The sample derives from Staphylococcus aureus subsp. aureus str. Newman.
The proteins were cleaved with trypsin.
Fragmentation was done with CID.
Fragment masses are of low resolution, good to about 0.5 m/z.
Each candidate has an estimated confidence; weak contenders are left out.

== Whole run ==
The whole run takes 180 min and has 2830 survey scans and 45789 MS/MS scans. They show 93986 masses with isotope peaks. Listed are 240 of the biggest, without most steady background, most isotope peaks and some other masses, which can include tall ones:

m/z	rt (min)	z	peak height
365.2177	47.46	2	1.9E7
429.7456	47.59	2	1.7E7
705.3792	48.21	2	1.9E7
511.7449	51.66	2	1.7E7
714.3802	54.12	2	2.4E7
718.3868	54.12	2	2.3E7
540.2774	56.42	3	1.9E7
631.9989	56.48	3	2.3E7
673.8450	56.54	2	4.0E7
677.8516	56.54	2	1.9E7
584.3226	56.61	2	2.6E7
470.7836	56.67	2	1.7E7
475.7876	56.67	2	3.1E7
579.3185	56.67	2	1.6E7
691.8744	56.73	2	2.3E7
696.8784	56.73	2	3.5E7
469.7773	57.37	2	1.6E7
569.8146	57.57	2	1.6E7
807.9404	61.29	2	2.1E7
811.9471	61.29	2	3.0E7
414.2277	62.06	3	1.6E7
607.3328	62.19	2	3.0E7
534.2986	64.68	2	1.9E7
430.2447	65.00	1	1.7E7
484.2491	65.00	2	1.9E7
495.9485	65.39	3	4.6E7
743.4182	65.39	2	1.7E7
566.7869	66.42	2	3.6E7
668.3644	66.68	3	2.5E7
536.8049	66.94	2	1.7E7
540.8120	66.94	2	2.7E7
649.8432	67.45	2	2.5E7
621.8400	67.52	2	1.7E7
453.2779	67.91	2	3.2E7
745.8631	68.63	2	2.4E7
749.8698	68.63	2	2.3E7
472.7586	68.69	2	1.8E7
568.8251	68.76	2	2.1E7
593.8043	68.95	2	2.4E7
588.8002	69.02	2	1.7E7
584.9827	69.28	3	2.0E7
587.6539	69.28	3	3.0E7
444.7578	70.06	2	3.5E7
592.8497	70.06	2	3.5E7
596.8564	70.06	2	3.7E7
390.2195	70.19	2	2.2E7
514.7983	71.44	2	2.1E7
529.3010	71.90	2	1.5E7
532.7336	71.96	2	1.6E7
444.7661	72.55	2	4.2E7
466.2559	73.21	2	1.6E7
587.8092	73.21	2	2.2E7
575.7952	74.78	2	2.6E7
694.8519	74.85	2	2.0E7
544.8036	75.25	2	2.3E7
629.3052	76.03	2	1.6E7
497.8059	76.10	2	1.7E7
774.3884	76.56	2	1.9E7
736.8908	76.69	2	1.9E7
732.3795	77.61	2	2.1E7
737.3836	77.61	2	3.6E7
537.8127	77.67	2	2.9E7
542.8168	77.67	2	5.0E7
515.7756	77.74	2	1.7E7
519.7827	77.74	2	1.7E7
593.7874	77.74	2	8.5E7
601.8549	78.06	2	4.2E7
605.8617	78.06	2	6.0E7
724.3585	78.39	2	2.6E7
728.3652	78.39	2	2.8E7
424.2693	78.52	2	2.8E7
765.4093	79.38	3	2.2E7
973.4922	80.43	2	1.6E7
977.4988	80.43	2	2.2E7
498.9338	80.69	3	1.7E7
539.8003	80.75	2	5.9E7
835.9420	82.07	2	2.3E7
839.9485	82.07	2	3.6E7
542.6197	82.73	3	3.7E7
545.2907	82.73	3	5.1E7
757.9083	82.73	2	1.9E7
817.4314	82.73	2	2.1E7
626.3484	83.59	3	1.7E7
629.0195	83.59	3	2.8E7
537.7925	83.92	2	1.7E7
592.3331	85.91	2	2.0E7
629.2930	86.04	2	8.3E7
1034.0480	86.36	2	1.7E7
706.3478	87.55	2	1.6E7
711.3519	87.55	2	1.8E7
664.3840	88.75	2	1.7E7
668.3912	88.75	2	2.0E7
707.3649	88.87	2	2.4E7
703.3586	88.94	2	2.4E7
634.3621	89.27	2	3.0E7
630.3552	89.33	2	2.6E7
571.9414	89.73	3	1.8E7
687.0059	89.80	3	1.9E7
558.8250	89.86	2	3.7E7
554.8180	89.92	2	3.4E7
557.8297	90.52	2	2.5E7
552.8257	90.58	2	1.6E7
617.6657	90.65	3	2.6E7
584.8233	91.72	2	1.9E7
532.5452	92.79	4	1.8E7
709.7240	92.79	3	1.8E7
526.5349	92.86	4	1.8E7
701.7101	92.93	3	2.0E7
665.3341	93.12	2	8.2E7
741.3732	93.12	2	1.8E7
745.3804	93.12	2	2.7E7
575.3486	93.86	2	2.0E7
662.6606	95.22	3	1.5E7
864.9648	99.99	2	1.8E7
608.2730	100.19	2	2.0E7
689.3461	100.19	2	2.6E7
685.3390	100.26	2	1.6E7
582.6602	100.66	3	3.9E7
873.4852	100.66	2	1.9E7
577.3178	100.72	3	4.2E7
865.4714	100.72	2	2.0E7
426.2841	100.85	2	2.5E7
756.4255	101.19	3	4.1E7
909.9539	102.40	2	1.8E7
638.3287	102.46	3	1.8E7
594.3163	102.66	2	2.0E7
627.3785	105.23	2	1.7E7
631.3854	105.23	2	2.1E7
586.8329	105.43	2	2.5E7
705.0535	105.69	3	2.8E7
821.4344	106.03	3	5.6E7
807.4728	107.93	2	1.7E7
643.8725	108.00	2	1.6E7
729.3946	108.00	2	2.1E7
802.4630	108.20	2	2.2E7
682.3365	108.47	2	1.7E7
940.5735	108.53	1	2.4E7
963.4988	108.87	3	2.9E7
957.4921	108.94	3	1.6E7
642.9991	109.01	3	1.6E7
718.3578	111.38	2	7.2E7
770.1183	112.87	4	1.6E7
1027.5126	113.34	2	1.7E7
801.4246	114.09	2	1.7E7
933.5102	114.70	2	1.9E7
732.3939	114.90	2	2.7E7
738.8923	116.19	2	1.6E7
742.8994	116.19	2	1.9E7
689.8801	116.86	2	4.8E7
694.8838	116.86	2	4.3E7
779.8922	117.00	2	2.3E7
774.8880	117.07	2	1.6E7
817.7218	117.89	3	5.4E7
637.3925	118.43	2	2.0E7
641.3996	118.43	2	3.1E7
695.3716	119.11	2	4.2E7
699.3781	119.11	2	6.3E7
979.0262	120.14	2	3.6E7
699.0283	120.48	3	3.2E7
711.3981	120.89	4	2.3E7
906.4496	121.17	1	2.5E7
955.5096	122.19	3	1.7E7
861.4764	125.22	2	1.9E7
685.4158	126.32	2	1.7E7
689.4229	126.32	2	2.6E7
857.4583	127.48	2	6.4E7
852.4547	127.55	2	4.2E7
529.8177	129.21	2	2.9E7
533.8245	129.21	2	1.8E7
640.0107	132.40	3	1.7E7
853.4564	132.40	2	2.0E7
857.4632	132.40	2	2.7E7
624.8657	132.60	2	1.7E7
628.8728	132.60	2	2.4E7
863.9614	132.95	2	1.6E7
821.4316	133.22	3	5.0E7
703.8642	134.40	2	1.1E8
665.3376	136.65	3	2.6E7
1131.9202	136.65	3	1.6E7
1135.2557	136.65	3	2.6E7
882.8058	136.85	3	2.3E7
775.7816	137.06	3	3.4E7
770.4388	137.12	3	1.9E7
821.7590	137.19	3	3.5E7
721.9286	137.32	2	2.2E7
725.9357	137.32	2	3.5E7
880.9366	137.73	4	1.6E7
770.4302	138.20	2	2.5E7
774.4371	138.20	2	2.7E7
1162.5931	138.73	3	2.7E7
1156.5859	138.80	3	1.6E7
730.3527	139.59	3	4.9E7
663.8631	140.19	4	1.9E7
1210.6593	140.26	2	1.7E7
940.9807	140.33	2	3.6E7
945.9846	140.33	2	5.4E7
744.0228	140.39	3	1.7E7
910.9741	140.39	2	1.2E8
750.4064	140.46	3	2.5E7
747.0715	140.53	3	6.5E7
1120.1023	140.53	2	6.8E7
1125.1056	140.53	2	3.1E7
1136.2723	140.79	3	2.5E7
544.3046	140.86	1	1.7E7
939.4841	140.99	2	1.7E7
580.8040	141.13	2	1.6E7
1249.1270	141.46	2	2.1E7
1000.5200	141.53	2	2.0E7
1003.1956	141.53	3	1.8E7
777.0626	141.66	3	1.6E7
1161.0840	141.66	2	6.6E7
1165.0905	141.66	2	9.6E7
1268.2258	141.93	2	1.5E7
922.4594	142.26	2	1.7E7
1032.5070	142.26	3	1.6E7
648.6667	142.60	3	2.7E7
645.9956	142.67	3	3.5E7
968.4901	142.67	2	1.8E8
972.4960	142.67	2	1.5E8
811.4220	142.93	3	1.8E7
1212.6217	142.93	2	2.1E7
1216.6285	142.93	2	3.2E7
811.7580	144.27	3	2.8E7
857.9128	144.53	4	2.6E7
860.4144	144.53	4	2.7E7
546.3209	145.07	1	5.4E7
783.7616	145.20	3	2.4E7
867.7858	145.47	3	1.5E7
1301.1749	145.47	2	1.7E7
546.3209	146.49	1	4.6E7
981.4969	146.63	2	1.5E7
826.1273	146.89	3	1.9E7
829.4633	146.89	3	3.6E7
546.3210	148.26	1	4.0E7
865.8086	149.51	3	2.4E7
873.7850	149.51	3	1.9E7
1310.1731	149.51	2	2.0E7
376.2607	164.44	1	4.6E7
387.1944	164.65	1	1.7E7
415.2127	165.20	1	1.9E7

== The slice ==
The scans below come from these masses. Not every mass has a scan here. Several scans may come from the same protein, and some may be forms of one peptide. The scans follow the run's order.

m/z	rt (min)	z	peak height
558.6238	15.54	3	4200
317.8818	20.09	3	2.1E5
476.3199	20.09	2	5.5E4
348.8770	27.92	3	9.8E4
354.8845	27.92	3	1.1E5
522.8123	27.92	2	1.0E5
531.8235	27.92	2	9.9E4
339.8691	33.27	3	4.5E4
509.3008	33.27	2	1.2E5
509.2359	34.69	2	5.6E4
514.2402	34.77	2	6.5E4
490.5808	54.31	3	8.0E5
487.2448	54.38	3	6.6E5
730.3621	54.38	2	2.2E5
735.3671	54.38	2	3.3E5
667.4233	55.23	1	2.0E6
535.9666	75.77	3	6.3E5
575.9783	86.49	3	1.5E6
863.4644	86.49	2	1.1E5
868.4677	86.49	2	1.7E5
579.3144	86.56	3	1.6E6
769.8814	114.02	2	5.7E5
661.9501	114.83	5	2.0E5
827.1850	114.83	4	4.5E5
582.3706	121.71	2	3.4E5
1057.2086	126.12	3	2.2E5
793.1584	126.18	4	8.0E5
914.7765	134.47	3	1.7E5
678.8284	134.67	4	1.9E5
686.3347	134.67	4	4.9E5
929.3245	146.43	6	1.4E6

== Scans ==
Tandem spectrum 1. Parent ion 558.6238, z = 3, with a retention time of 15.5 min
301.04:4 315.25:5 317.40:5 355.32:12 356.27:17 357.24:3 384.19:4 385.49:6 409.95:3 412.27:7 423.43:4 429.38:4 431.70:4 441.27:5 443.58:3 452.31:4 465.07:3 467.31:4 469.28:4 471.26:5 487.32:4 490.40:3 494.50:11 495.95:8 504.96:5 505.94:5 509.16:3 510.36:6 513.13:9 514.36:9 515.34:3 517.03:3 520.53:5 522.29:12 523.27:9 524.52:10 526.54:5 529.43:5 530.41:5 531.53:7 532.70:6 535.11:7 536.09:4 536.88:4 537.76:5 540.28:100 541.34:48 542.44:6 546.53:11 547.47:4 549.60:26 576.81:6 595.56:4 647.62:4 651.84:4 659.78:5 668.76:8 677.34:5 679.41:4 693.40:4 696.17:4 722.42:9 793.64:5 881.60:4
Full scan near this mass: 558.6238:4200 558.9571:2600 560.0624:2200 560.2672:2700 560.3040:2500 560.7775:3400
Shortlist:
1) R[Label:13C(6)15N(4)]VQEAQANTESEK[Label:13C(6)15N(2)]R[Label:13C(6)15N(4)] (highly likely, 90%)
Source protein: Sensor protein kinase WalK (walK, A6QD58)
Matched peaks: b9-H2O++ (495.95), y9++ (540.28), b6+ (722.42)

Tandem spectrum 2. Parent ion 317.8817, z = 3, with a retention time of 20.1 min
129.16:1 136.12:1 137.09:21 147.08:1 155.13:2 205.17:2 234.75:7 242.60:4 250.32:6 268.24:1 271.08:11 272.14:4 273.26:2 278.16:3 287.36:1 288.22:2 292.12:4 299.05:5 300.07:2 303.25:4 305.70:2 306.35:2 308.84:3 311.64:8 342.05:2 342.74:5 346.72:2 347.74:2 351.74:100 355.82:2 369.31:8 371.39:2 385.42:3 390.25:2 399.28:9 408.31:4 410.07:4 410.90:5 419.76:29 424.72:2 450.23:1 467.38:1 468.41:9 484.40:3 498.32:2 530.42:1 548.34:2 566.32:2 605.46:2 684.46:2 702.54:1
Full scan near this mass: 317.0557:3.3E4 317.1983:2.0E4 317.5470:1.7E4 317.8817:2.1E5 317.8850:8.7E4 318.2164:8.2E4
Shortlist:
1) IK[Label:13C(6)15N(2)]PHVTIK[Label:13C(6)15N(2)] (almost certain, 99%)
Source protein: Putative phosphoesterase NWMN_0885 (NWMN_0885, A6QFM5) (or a close relative)
Matched peaks: y1-H2O+ (137.09), y1+ (155.13), y4++ (234.75), y5++ (303.25), y6++ (351.74), y3+ (369.31), b7++ (399.28), y7++ (419.76), y4+ (468.41), b4+ (484.40), y5+ (605.46), y6+ (702.54)

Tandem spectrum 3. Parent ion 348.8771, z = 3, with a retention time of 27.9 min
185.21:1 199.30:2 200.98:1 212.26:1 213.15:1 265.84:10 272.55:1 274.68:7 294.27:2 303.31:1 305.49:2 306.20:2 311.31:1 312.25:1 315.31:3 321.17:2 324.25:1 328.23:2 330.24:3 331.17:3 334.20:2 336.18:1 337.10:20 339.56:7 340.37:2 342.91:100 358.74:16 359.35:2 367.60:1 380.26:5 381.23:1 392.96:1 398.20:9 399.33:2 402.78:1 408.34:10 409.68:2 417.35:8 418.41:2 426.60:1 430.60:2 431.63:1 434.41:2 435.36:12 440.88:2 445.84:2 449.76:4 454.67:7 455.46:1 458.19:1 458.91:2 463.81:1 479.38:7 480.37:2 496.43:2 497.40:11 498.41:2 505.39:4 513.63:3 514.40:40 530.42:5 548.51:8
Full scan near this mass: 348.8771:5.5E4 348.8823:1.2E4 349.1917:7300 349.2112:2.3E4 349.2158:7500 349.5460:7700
Shortlist:
1) QTVSVLNRK (almost certain, 99%)
Source protein: Coenzyme A disulfide reductase (cdr, A6QFI1)
Matched peaks: y4++ (265.84), precursor-H2O+++ (342.91), y6++ (358.74), b4-H2O+ (398.20), b4-H2O+ iso1 (399.33), y7++ (408.34), y3+ (417.35), y3+ iso1 (418.41), y4+ (530.42)

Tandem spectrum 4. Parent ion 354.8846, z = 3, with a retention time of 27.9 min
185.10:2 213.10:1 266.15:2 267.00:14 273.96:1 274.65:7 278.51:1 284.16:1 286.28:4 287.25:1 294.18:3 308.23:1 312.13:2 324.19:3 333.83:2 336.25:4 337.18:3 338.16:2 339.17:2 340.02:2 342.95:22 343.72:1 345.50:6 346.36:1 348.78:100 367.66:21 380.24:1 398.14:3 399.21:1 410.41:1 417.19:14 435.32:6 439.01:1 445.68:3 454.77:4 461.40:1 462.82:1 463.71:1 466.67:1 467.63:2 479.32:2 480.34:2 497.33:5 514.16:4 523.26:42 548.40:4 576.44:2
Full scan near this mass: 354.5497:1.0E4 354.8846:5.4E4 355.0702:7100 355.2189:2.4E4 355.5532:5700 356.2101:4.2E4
Against scan 3, the neutral mass is about 18.02 Da heavier. Moved by the same mass, divided by the ion's charge: scan 3's y3+ to 435.32, y4+ to 548.40, y4++ to 274.65, y6++ to 367.66.
Shortlist:
1) QTVSVLNR[Label:13C(6)15N(4)]K[Label:13C(6)15N(2)] (almost certain, 99%)
Source protein: Coenzyme A disulfide reductase (cdr, A6QFI1)
Matched peaks: y4++ (274.65), y5++ (324.19), precursor-H2O+++ (348.78), y6++ (367.66), y7++ or y3-H2O+ (417.19), y3+ (435.32), b8++ (454.77), y4+ (548.40)

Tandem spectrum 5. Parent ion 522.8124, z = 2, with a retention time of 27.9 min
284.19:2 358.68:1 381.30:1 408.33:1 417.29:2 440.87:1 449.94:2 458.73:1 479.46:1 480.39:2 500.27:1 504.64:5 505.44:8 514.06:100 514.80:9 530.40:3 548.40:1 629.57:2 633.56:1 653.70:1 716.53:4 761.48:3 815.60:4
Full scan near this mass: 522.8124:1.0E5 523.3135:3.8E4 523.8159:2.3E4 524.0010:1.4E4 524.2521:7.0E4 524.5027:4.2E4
Shortlist:
1) QTVSVLNRK (almost certain, 99%)
Source protein: Coenzyme A disulfide reductase (cdr, A6QFI1)
Matched peaks: y3+ (417.29), precursor-H2O++ (514.06), y4+ (530.40), y5+ (629.57), y6+ (716.53), y7+ (815.60)

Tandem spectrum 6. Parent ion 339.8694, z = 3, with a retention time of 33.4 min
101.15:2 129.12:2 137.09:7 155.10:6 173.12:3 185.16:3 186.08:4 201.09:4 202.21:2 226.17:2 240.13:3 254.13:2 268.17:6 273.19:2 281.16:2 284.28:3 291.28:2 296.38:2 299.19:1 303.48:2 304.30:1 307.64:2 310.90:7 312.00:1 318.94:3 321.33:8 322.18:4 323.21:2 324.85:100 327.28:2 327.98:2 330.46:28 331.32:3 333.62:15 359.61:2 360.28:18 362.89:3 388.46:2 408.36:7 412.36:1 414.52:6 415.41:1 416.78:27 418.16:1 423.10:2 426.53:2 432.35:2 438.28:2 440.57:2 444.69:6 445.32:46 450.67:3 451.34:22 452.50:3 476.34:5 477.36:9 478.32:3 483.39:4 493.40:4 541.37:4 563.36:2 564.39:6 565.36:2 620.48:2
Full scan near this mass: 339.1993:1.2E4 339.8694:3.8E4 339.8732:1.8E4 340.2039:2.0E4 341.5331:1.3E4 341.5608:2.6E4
Shortlist:
1) IGIK[Label:13C(6)15N(2)]GGNANR[Label:13C(6)15N(4)] (highly likely, 90%)
Source protein: Peptidase S74 domain-containing protein (HH313_001460, A0ABD7A112)
Matched peaks: y1+ (185.16), b3+ (284.28), b7++ (324.85), b8++ (360.28), b5+ (477.36), b5+ iso1 (478.32), y5+ (541.37)

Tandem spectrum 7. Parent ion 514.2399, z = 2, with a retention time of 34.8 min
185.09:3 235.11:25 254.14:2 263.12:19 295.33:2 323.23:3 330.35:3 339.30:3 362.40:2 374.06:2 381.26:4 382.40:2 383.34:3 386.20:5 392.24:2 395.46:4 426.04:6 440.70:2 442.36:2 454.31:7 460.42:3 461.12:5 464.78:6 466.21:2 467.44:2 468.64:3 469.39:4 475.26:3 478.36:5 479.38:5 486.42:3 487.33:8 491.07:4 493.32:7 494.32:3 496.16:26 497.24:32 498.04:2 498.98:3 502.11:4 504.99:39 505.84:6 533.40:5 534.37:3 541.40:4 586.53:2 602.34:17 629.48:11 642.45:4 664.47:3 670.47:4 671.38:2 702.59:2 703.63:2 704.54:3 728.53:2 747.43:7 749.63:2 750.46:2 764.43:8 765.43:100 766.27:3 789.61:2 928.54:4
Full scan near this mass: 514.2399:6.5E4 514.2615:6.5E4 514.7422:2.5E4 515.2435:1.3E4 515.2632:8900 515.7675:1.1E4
Shortlist:
1) VYYDTSNR[Label:13C(6)15N(4)] (almost certain, 99%)
Source protein: Coenzyme A disulfide reductase (cdr, A6QFI1)
Matched peaks: y1+ (185.09), a2+ (235.11), b2+ (263.12), y3+ (386.20), y4-H2O+ (469.39), y4+ (487.33), precursor-H2O++ (504.99), b4+ (541.40), y5+ (602.34), b5+ (642.45), y6-H2O+ (747.43), y6+ (765.43), y6+ iso1 (766.27), y7+ (928.54)

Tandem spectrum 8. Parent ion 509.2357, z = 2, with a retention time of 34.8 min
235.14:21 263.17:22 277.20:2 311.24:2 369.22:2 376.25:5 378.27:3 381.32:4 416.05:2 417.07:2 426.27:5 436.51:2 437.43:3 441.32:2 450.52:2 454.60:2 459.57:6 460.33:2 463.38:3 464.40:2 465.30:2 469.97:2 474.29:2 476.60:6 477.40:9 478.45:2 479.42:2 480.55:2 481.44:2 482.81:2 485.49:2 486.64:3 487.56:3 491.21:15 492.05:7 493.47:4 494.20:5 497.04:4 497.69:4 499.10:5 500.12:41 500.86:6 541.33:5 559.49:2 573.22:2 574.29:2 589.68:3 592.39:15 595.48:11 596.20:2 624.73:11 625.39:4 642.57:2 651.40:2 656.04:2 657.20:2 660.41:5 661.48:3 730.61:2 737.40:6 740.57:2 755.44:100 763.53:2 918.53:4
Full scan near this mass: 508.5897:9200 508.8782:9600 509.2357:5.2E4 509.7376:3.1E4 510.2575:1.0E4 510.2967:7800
Compared with scan 7, this peptide measures about 10.01 Da lighter. The peaks in common include that scan's b2+ and b4+. Shifted by that mass: that scan's y3+ to 376.25, y4+ to 477.40, y5+ to 592.39, y6+ to 755.44, y7+ to 918.53.
Shortlist:
1) VYYDTSNR (almost certain, 99%)
Source protein: Coenzyme A disulfide reductase (cdr, A6QFI1)
Matched peaks: a2+ (235.14), b2+ (263.17), y3+ (376.25), y6++ (378.27), b3+ (426.27), y4+ (477.40), y4+ iso1 (478.45), precursor-H2O++ (500.12), b4+ (541.33), y5-H2O+ (574.29), y5+ (592.39), y6-H2O+ (737.40), y6+ (755.44), y7+ (918.53)

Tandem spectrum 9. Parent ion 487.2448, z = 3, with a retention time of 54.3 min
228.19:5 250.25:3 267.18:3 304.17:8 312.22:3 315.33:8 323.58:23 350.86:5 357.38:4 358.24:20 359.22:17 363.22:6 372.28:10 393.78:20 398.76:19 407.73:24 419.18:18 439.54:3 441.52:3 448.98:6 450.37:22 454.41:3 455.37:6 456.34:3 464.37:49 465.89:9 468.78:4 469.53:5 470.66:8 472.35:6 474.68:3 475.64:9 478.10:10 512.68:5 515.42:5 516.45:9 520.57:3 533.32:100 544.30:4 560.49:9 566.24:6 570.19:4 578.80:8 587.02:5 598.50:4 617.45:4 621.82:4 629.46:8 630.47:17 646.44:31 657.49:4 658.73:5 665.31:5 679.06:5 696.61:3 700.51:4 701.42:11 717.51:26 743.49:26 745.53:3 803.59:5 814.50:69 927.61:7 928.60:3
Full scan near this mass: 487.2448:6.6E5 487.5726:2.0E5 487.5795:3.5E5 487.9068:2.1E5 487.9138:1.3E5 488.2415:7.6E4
Shortlist:
1) TYHEVIAINDER (almost certain, 99%)
Source protein: Coenzyme A disulfide reductase (cdr, A6QFI1)
Matched peaks: y2+ (304.17), b6++ (372.28), b7-H2O++ (398.76), b7++ (407.73), y3+ (419.18), b8++ (464.37), y4+ (533.32), y10++ (598.50), b5+ (630.47), y5+ (646.44), y6+ (717.51), b6+ (743.49), b7+ (814.50), b8+ (927.61), b8+ iso1 (928.60)

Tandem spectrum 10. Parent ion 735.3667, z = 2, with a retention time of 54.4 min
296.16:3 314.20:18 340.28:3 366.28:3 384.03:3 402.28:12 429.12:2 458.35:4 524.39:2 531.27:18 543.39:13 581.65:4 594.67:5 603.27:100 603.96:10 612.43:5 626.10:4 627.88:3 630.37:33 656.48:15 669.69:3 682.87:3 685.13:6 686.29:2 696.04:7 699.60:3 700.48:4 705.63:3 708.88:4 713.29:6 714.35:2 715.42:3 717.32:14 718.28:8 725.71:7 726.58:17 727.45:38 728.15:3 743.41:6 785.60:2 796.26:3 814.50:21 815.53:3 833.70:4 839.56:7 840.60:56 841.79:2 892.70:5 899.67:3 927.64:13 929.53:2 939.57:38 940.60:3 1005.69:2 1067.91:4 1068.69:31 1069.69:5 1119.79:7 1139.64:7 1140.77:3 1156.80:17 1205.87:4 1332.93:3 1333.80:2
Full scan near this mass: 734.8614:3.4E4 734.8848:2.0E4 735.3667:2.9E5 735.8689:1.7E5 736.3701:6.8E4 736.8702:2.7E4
Relative to scan 9, this peptide measures about 10.01 Da heavier. The peaks in common include scan 9's b5+, b6+, b7+ and b8+. Moved by the same mass: scan 9's y2+ to 314.20, y3+ to 429.12, y4+ to 543.39, y5+ to 656.48, y6+ to 727.45.
Shortlist:
1) TYHEVIAINDER[Label:13C(6)15N(4)] (almost certain, 99%)
Source protein: Coenzyme A disulfide reductase (cdr, A6QFI1)
Matched peaks: y2-H2O+ (296.16), y2+ (314.20), b3+ (402.28), y3+ (429.12), b4+ (531.27), y4+ (543.39), y10++ (603.27), b5-H2O+ (612.43), b5+ (630.37), y5+ (656.48), a6+ (715.42), precursor-H2O++ (726.58), y6+ (727.45), b6+ (743.41), b7+ (814.50), b7+ iso1 (815.53), y7+ (840.60), y7+ iso1 (841.79), b8+ (927.64), y8+ (939.57), y8+ iso1 (940.60), y9+ (1068.69), y9+ iso1 (1069.69), b10-NH3+ (1139.64), b10-NH3+ iso1 (1140.77), b10+ (1156.80)

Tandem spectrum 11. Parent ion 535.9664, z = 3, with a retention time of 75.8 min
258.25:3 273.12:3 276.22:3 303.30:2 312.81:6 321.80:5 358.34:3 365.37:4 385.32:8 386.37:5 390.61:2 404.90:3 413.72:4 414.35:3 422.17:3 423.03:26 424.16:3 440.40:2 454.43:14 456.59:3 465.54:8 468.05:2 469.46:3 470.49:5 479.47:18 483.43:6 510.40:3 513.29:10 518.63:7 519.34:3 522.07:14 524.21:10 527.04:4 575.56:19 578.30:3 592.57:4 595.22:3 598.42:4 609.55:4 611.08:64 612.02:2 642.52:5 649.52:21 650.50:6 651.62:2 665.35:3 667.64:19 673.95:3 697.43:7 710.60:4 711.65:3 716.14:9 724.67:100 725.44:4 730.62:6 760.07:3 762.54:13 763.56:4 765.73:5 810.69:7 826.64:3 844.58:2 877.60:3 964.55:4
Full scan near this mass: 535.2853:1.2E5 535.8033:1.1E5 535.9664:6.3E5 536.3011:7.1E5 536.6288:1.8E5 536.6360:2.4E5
Shortlist:
1) RLDKESDIIIFEK (almost certain, 99%)
Source protein: Coenzyme A disulfide reductase (cdr, A6QFI1)
Matched peaks: y2-H2O+ (258.25), y2+ (276.22), b3+ (385.32), b7++ (423.03), b8++ (479.47), b4+ (513.29), y10++ (611.08), b5+ (642.52), y5+ (649.52), y5+ iso1 (650.50), y6+ (762.54), y6+ iso1 (763.56), b7+ (844.58), y7+ (877.60), y8+ (964.55)

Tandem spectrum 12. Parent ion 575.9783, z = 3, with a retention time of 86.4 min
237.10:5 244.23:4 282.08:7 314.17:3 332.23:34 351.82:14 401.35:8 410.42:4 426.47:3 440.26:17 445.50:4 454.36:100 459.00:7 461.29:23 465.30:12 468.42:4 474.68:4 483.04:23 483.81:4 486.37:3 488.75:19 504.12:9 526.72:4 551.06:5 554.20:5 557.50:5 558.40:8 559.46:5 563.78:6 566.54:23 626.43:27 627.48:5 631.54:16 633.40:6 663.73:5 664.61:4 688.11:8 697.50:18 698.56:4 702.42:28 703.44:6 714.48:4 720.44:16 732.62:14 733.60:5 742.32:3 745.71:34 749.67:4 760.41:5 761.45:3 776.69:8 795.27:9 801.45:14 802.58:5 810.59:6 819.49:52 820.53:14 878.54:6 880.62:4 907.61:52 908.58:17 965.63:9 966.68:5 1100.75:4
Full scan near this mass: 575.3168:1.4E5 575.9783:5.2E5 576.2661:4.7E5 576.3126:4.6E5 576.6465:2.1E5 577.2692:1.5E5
Shortlist:
1) HVDLPASVPLAWGAHR (almost certain, 99%)
Source protein: Coenzyme A disulfide reductase (cdr, A6QFI1)
Matched peaks: b2+ (237.10), b8-H2O++ (401.35), b8++ (410.42), y4+ (440.26), y8++ (454.36), b4+ (465.30), y9++ (504.12), b11++ (551.06), y5+ (626.43), y5+ iso1 (627.48), y12++ (631.54), b6+ (633.40), y13++ (688.11), y6+ (697.50), y6+ iso1 (698.56), b7-H2O+ (702.42), b7-H2O+ iso1 (703.44), b7+ (720.44), y14++ (745.71), b15++ (776.69), y15++ (795.27), b8-H2O+ (801.45), b8-H2O+ iso1 (802.58), y7+ (810.59), b8+ (819.49), b8+ iso1 (820.53), y8+ (907.61), y8+ iso1 (908.58), b11+ (1100.75)

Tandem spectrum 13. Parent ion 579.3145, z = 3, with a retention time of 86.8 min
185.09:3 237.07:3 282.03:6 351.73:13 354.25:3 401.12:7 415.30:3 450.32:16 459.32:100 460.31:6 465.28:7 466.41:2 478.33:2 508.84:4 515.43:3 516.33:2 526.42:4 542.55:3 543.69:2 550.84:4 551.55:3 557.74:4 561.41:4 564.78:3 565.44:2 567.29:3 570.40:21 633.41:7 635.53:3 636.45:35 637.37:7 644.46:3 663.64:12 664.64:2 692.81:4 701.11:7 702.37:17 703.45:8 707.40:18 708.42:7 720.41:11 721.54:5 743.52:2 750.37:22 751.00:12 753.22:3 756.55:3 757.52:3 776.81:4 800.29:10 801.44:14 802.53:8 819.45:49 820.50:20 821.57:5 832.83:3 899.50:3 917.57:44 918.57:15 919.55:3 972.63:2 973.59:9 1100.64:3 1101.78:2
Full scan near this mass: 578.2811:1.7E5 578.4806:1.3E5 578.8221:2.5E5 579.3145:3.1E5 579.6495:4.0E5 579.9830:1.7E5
Compared with scan 12, the neutral mass is about 10.01 Da heavier. Recurring here: that scan's b4+, b6+, b7+, b8+, b11+ and b11++. Moved by the same mass, divided by the ion's charge: that scan's y4+ to 450.32, y6+ to 707.40, y7+ to 820.50, y8+ to 917.57, y9++ to 508.84.
Shortlist:
1) HVDLPASVPLAWGAHR[Label:13C(6)15N(4)] (almost certain, 99%)
Source protein: Coenzyme A disulfide reductase (cdr, A6QFI1)
Matched peaks: y1+ (185.09), b7-H2O++ (351.73), y6++ (354.25), y4+ (450.32), b4+ (465.28), b4+ iso1 (466.41), y9++ (508.84), b10++ (515.43), b11++ (550.84), b6+ (633.41), y5+ or y12++ (636.45), b13-H2O++ (663.64), b7-H2O+ (702.37), b7-H2O+ iso1 (703.45), y6+ (707.40), y6+ iso1 (708.42), b7+ (720.41), b7+ iso1 (721.54), y14++ (750.37), y15++ (800.29), b8-H2O+ (801.44), b8+ (819.45), y7+ (820.50), y7+ iso1 (821.57), y8+ (917.57), y8+ iso1 (918.57), b11+ (1100.64), b11+ iso1 (1101.78)

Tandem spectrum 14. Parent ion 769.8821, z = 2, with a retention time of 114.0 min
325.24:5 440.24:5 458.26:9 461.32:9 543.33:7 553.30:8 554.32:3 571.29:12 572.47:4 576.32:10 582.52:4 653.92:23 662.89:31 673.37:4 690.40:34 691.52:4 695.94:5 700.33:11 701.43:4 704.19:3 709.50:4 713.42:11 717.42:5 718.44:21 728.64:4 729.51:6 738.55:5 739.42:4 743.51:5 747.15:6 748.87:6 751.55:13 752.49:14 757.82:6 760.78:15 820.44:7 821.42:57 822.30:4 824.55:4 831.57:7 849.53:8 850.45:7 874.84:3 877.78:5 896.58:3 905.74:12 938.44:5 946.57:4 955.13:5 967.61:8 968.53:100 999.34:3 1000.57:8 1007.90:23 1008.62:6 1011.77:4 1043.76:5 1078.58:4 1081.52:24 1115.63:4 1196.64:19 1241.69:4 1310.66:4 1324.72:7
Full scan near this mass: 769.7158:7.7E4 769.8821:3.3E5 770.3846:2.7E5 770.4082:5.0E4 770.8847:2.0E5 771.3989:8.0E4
Shortlist:
1) LTQDLFMNDYLR[Label:13C(6)15N(4)] (almost certain, 99%)
Source protein: Glycerol-3-phosphate dehydrogenase [NAD(P)+] (gpsA, A6QH23)
Matched peaks: b3-H2O+ (325.24), b4-H2O+ (440.24), b4+ (458.26), y3+ (461.32), a5+ (543.33), b5-H2O+ (553.30), b5+ (571.29), b5+ iso1 (572.47), y4+ (576.32), y10-H2O++ (653.92), y10++ (662.89), y5-NH3+ (673.37), y5+ (690.40), y5+ iso1 (691.52), b6-H2O+ (700.33), y11++ (713.42), b6+ (718.44), precursor-H2O++ (760.78), y6+ (821.42), y6+ iso1 (822.30), b7-H2O+ (831.57), b7+ (849.53), b8-NH3+ (946.57), y7+ (968.53), b9+ (1078.58), y8+ (1081.52), y9+ (1196.64), b10+ (1241.69), y10+ (1324.72)

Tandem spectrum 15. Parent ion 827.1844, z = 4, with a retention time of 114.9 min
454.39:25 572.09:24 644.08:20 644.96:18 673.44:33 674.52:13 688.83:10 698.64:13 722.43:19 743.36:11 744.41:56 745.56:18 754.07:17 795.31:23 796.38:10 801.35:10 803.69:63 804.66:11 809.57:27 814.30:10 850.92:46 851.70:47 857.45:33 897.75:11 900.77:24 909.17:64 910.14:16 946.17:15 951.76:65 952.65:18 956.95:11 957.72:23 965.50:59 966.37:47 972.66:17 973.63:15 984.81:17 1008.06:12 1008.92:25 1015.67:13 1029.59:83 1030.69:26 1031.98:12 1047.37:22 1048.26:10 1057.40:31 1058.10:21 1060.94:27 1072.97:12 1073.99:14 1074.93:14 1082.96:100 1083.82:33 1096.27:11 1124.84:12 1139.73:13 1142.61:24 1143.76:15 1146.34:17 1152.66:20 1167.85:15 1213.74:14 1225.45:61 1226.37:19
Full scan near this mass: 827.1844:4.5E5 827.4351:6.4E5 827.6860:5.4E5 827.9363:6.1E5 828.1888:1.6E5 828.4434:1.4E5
Shortlist:
1) K[Label:13C(6)15N(2)]GFIPVNDK[Label:13C(6)15N(2)]FETNVPNIYAIGDIATSHYR[Label:13C(6)15N(4)] (almost certain, 99%)
Source protein: Coenzyme A disulfide reductase (cdr, A6QFI1)
Matched peaks: b4+ (454.39), y5+ (673.44), y5+ iso1 (674.52), y6+ (744.41), y6+ iso1 (745.56), b14++ (803.69), y15++ (850.92), y7+ (857.45), b16++ (909.17), y25+++ (951.76), y17++ (957.72), b17++ (965.50), y8+ (972.66), y18++ (1008.06), b9+ (1015.67), y9+ (1029.59), y9+ iso1 (1030.69), b18++ (1047.37), y28+++ (1057.40), b19++ (1082.96), y10+ (1142.61), y10+ iso1 (1143.76), y20++ (1146.34), b21++ (1167.85), y11+ (1213.74), b22++ (1225.45)

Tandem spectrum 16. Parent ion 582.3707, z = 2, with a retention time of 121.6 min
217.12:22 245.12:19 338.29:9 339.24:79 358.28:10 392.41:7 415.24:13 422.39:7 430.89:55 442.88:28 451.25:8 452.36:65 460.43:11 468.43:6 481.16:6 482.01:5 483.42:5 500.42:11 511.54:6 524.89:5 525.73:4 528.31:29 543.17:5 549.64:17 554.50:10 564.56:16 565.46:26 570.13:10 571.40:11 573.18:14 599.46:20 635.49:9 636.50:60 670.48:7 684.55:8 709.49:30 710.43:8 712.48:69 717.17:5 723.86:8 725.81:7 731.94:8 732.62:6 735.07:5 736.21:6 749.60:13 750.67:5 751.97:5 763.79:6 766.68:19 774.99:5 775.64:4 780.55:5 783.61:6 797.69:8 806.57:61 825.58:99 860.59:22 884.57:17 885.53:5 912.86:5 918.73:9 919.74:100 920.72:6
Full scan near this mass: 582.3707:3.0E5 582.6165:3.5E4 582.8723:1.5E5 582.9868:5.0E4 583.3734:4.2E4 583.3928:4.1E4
Shortlist:
1) MILGLALIPSK[Label:13C(6)15N(2)] (almost certain, 99%)
Source protein: Putative phosphoesterase NWMN_0885 (NWMN_0885, A6QFM5) (or a close relative)
Matched peaks: a2+ (217.12), b2+ (245.12), y3+ (339.24), b3+ (358.28), b4+ (415.24), y4+ (452.36), y9++ (460.43), a5+ (500.42), b5+ (528.31), y5+ (565.46), a6+ (571.40), b6+ (599.46), y6+ (636.50), a7+ (684.55), b7+ (712.48), y7-NH3+ (732.62), y7+ (749.60), y7+ iso1 (750.67), y8+ (806.57), b8+ (825.58), y9+ (919.74), y9+ iso1 (920.72)

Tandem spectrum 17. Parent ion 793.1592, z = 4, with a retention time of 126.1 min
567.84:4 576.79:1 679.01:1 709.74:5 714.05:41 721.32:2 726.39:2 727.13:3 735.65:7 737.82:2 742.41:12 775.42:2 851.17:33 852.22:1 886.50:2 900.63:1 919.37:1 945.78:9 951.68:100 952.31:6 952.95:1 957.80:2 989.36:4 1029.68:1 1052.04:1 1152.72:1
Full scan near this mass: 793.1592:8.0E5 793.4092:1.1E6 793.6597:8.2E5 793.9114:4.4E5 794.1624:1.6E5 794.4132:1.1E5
Against scan 15, the neutral mass is about 136.10 Da lighter. The peaks in common include that scan's y15++ and y25+++. Shifted by that mass, divided by the ion's charge: scan 15's b14++ to 735.65 (b13++ here).
Shortlist:
1) GFIPVNDK[Label:13C(6)15N(2)]FETNVPNIYAIGDIATSHYR[Label:13C(6)15N(4)] (highly likely, 85%)
Source protein: Coenzyme A disulfide reductase (cdr, A6QFI1)
Matched peaks: y15+++ (567.84), b13++ (735.65), y15++ (851.17), y25-H2O+++ (945.78), y25+++ (951.68), y26+++ (989.36)

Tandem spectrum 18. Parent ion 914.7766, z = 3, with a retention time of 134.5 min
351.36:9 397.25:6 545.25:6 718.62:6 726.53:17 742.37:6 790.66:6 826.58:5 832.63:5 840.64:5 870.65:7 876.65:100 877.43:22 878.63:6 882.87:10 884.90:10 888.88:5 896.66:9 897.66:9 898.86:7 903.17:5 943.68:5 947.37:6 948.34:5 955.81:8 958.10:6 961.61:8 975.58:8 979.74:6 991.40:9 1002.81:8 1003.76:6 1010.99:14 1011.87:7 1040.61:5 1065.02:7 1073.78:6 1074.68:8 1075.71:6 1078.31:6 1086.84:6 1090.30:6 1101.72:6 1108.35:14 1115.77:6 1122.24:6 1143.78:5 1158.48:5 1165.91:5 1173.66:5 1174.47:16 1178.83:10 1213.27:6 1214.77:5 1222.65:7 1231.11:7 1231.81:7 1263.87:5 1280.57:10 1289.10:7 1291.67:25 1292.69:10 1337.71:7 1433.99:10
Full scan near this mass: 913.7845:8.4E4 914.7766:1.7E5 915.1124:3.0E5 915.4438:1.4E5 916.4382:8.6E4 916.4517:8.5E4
Shortlist:
1) DR[Label:13C(6)15N(4)]DMSFANC[Carbamidomethyl]ALPYVIGEVVEDR[Label:13C(6)15N(4)]R[Label:13C(6)15N(4)] (almost certain, 99%)
Source protein: Coenzyme A disulfide reductase (cdr, A6QFI1)
Matched peaks: y2+ (351.36), b3+ (397.25), y12++ (726.53), y22+++ (876.65), b15++ (882.87), y16++ (955.81), y8-H2O+ (961.61), b17++ (975.58), y8+ (979.74), y17++ (991.40), b19++ or y9-H2O+ (1074.68), y19++ (1108.35), y21++ (1231.11), b11+ (1291.67), b11+ iso1 (1292.69)

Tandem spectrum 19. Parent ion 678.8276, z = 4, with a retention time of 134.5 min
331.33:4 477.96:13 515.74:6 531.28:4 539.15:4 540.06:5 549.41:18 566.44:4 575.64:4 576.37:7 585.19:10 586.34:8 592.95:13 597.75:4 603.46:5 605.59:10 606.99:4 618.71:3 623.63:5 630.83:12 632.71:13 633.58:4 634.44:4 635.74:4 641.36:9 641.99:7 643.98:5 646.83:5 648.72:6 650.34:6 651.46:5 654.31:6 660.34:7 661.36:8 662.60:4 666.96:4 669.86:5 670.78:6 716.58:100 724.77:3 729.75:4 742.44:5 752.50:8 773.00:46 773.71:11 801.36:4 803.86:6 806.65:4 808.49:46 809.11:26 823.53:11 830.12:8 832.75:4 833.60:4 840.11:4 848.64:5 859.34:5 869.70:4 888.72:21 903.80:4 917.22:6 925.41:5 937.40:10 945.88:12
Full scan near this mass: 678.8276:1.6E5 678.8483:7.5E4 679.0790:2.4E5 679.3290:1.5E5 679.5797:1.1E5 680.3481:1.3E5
Shortlist:
1) DRDMSFANC[Carbamidomethyl]ALPYVIGEVVEDRR (almost certain, 99%)
Source protein: Coenzyme A disulfide reductase (cdr, A6QFI1)
Matched peaks: y2+ (331.33), b9++ (549.41), b10++ (585.19), y15+++ (592.95), b5+ (605.59), y16+++ (630.83), b11-H2O++ (632.71), b11++ (641.36), y12++ (716.58), b6+ (752.50), y13++ (773.00), y6+ (773.71), y14++ (808.49), b7+ (823.53), y15++ (888.72), b8+ (937.40), y16++ (945.88)

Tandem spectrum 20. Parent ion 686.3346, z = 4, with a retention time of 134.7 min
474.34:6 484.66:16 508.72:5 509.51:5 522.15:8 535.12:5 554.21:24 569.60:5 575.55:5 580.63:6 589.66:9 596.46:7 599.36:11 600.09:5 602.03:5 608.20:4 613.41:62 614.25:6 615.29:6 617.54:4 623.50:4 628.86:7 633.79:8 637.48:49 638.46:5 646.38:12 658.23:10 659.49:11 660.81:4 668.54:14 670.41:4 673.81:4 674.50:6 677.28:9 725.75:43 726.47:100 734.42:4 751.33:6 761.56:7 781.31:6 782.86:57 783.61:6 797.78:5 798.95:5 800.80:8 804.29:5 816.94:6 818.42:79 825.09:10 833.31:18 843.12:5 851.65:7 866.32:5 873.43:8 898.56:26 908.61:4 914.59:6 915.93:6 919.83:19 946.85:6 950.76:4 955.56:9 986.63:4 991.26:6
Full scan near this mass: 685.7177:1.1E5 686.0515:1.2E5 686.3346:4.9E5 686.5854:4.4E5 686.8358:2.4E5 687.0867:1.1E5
Shortlist:
1) DR[Label:13C(6)15N(4)]DMSFANC[Carbamidomethyl]ALPYVIGEVVEDR[Label:13C(6)15N(4)]R[Label:13C(6)15N(4)] (highly likely, 90%)
Source protein: Coenzyme A disulfide reductase (cdr, A6QFI1)
Matched peaks: y12+++ (484.66), b9++ (554.21), b10++ (589.66), y15+++ (599.36), y16+++ or b11-H2O++ (637.48), b11++ (646.38), y5-NH3+ (677.28), y12++ (726.47), y13++ or y20+++ (782.86), y14++ (818.42), b7+ (833.31), b15-H2O++ (873.43), y15++ (898.56), y16++ (955.56)

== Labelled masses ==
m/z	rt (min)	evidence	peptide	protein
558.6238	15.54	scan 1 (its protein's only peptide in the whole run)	R[Label:13C(6)15N(4)]VQEAQANTESEK[Label:13C(6)15N(2)]R[Label:13C(6)15N(4)]	walK (rests on one peptide)
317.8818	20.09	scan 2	IK[Label:13C(6)15N(2)]PHVTIK[Label:13C(6)15N(2)]	NWMN_0885 (or a close relative)
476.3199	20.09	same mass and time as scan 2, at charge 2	IK[Label:13C(6)15N(2)]PHVTIK[Label:13C(6)15N(2)]	NWMN_0885 (or a close relative)
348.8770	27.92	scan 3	QTVSVLNRK	cdr
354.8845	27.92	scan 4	QTVSVLNR[Label:13C(6)15N(4)]K[Label:13C(6)15N(2)]	cdr
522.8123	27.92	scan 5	QTVSVLNRK	cdr
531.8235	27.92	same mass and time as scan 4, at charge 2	QTVSVLNR[Label:13C(6)15N(4)]K[Label:13C(6)15N(2)]	cdr
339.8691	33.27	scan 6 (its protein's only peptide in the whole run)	IGIK[Label:13C(6)15N(2)]GGNANR[Label:13C(6)15N(4)]	Peptidase S74 domain-containing protein (A0ABD7A112) (rests on one peptide)
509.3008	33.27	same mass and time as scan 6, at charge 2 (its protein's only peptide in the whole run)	IGIK[Label:13C(6)15N(2)]GGNANR[Label:13C(6)15N(4)]	Peptidase S74 domain-containing protein (A0ABD7A112) (rests on one peptide)
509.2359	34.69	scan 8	VYYDTSNR	cdr
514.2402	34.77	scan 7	VYYDTSNR[Label:13C(6)15N(4)]	cdr
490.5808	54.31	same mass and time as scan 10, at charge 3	TYHEVIAINDER[Label:13C(6)15N(4)]	cdr
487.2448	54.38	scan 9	TYHEVIAINDER	cdr
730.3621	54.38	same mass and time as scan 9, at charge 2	TYHEVIAINDER	cdr
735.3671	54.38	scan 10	TYHEVIAINDER[Label:13C(6)15N(4)]	cdr
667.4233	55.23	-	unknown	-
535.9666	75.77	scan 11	RLDKESDIIIFEK	cdr
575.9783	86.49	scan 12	HVDLPASVPLAWGAHR	cdr
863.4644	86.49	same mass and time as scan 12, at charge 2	HVDLPASVPLAWGAHR	cdr
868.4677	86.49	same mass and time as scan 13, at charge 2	HVDLPASVPLAWGAHR[Label:13C(6)15N(4)]	cdr
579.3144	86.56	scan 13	HVDLPASVPLAWGAHR[Label:13C(6)15N(4)]	cdr
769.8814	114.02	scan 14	LTQDLFMNDYLR[Label:13C(6)15N(4)]	gpsA
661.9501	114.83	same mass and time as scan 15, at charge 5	K[Label:13C(6)15N(2)]GFIPVNDK[Label:13C(6)15N(2)]FETNVPNIYAIGDIATSHYR[Label:13C(6)15N(4)]	cdr
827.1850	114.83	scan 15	K[Label:13C(6)15N(2)]GFIPVNDK[Label:13C(6)15N(2)]FETNVPNIYAIGDIATSHYR[Label:13C(6)15N(4)]	cdr
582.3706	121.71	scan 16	MILGLALIPSK[Label:13C(6)15N(2)]	NWMN_0885 (or a close relative)
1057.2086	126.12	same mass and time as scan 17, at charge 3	GFIPVNDK[Label:13C(6)15N(2)]FETNVPNIYAIGDIATSHYR[Label:13C(6)15N(4)]	cdr
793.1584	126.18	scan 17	GFIPVNDK[Label:13C(6)15N(2)]FETNVPNIYAIGDIATSHYR[Label:13C(6)15N(4)]	cdr
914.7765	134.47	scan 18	DR[Label:13C(6)15N(4)]DMSFANC[Carbamidomethyl]ALPYVIGEVVEDR[Label:13C(6)15N(4)]R[Label:13C(6)15N(4)]	cdr
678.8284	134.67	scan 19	DRDMSFANC[Carbamidomethyl]ALPYVIGEVVEDRR	cdr
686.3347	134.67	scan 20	DR[Label:13C(6)15N(4)]DMSFANC[Carbamidomethyl]ALPYVIGEVVEDR[Label:13C(6)15N(4)]R[Label:13C(6)15N(4)]	cdr
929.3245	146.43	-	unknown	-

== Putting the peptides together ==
- Scans 2 and 16: 2 peptides of Putative phosphoesterase NWMN_0885 (NWMN_0885, A6QFM5). These scans cover residues 1-11 and 31-38 of its 169 residues. Each could also come from a close relative.
- Scans 3, 4, 5, 7, 8, 9, 10, 11, 12, 13, 15, 17, 18, 19 and 20: 8 peptides of Coenzyme A disulfide reductase (cdr, A6QFI1). These scans cover residues 22-57, 77-97, 256-300 and 372-379 of its 438 residues.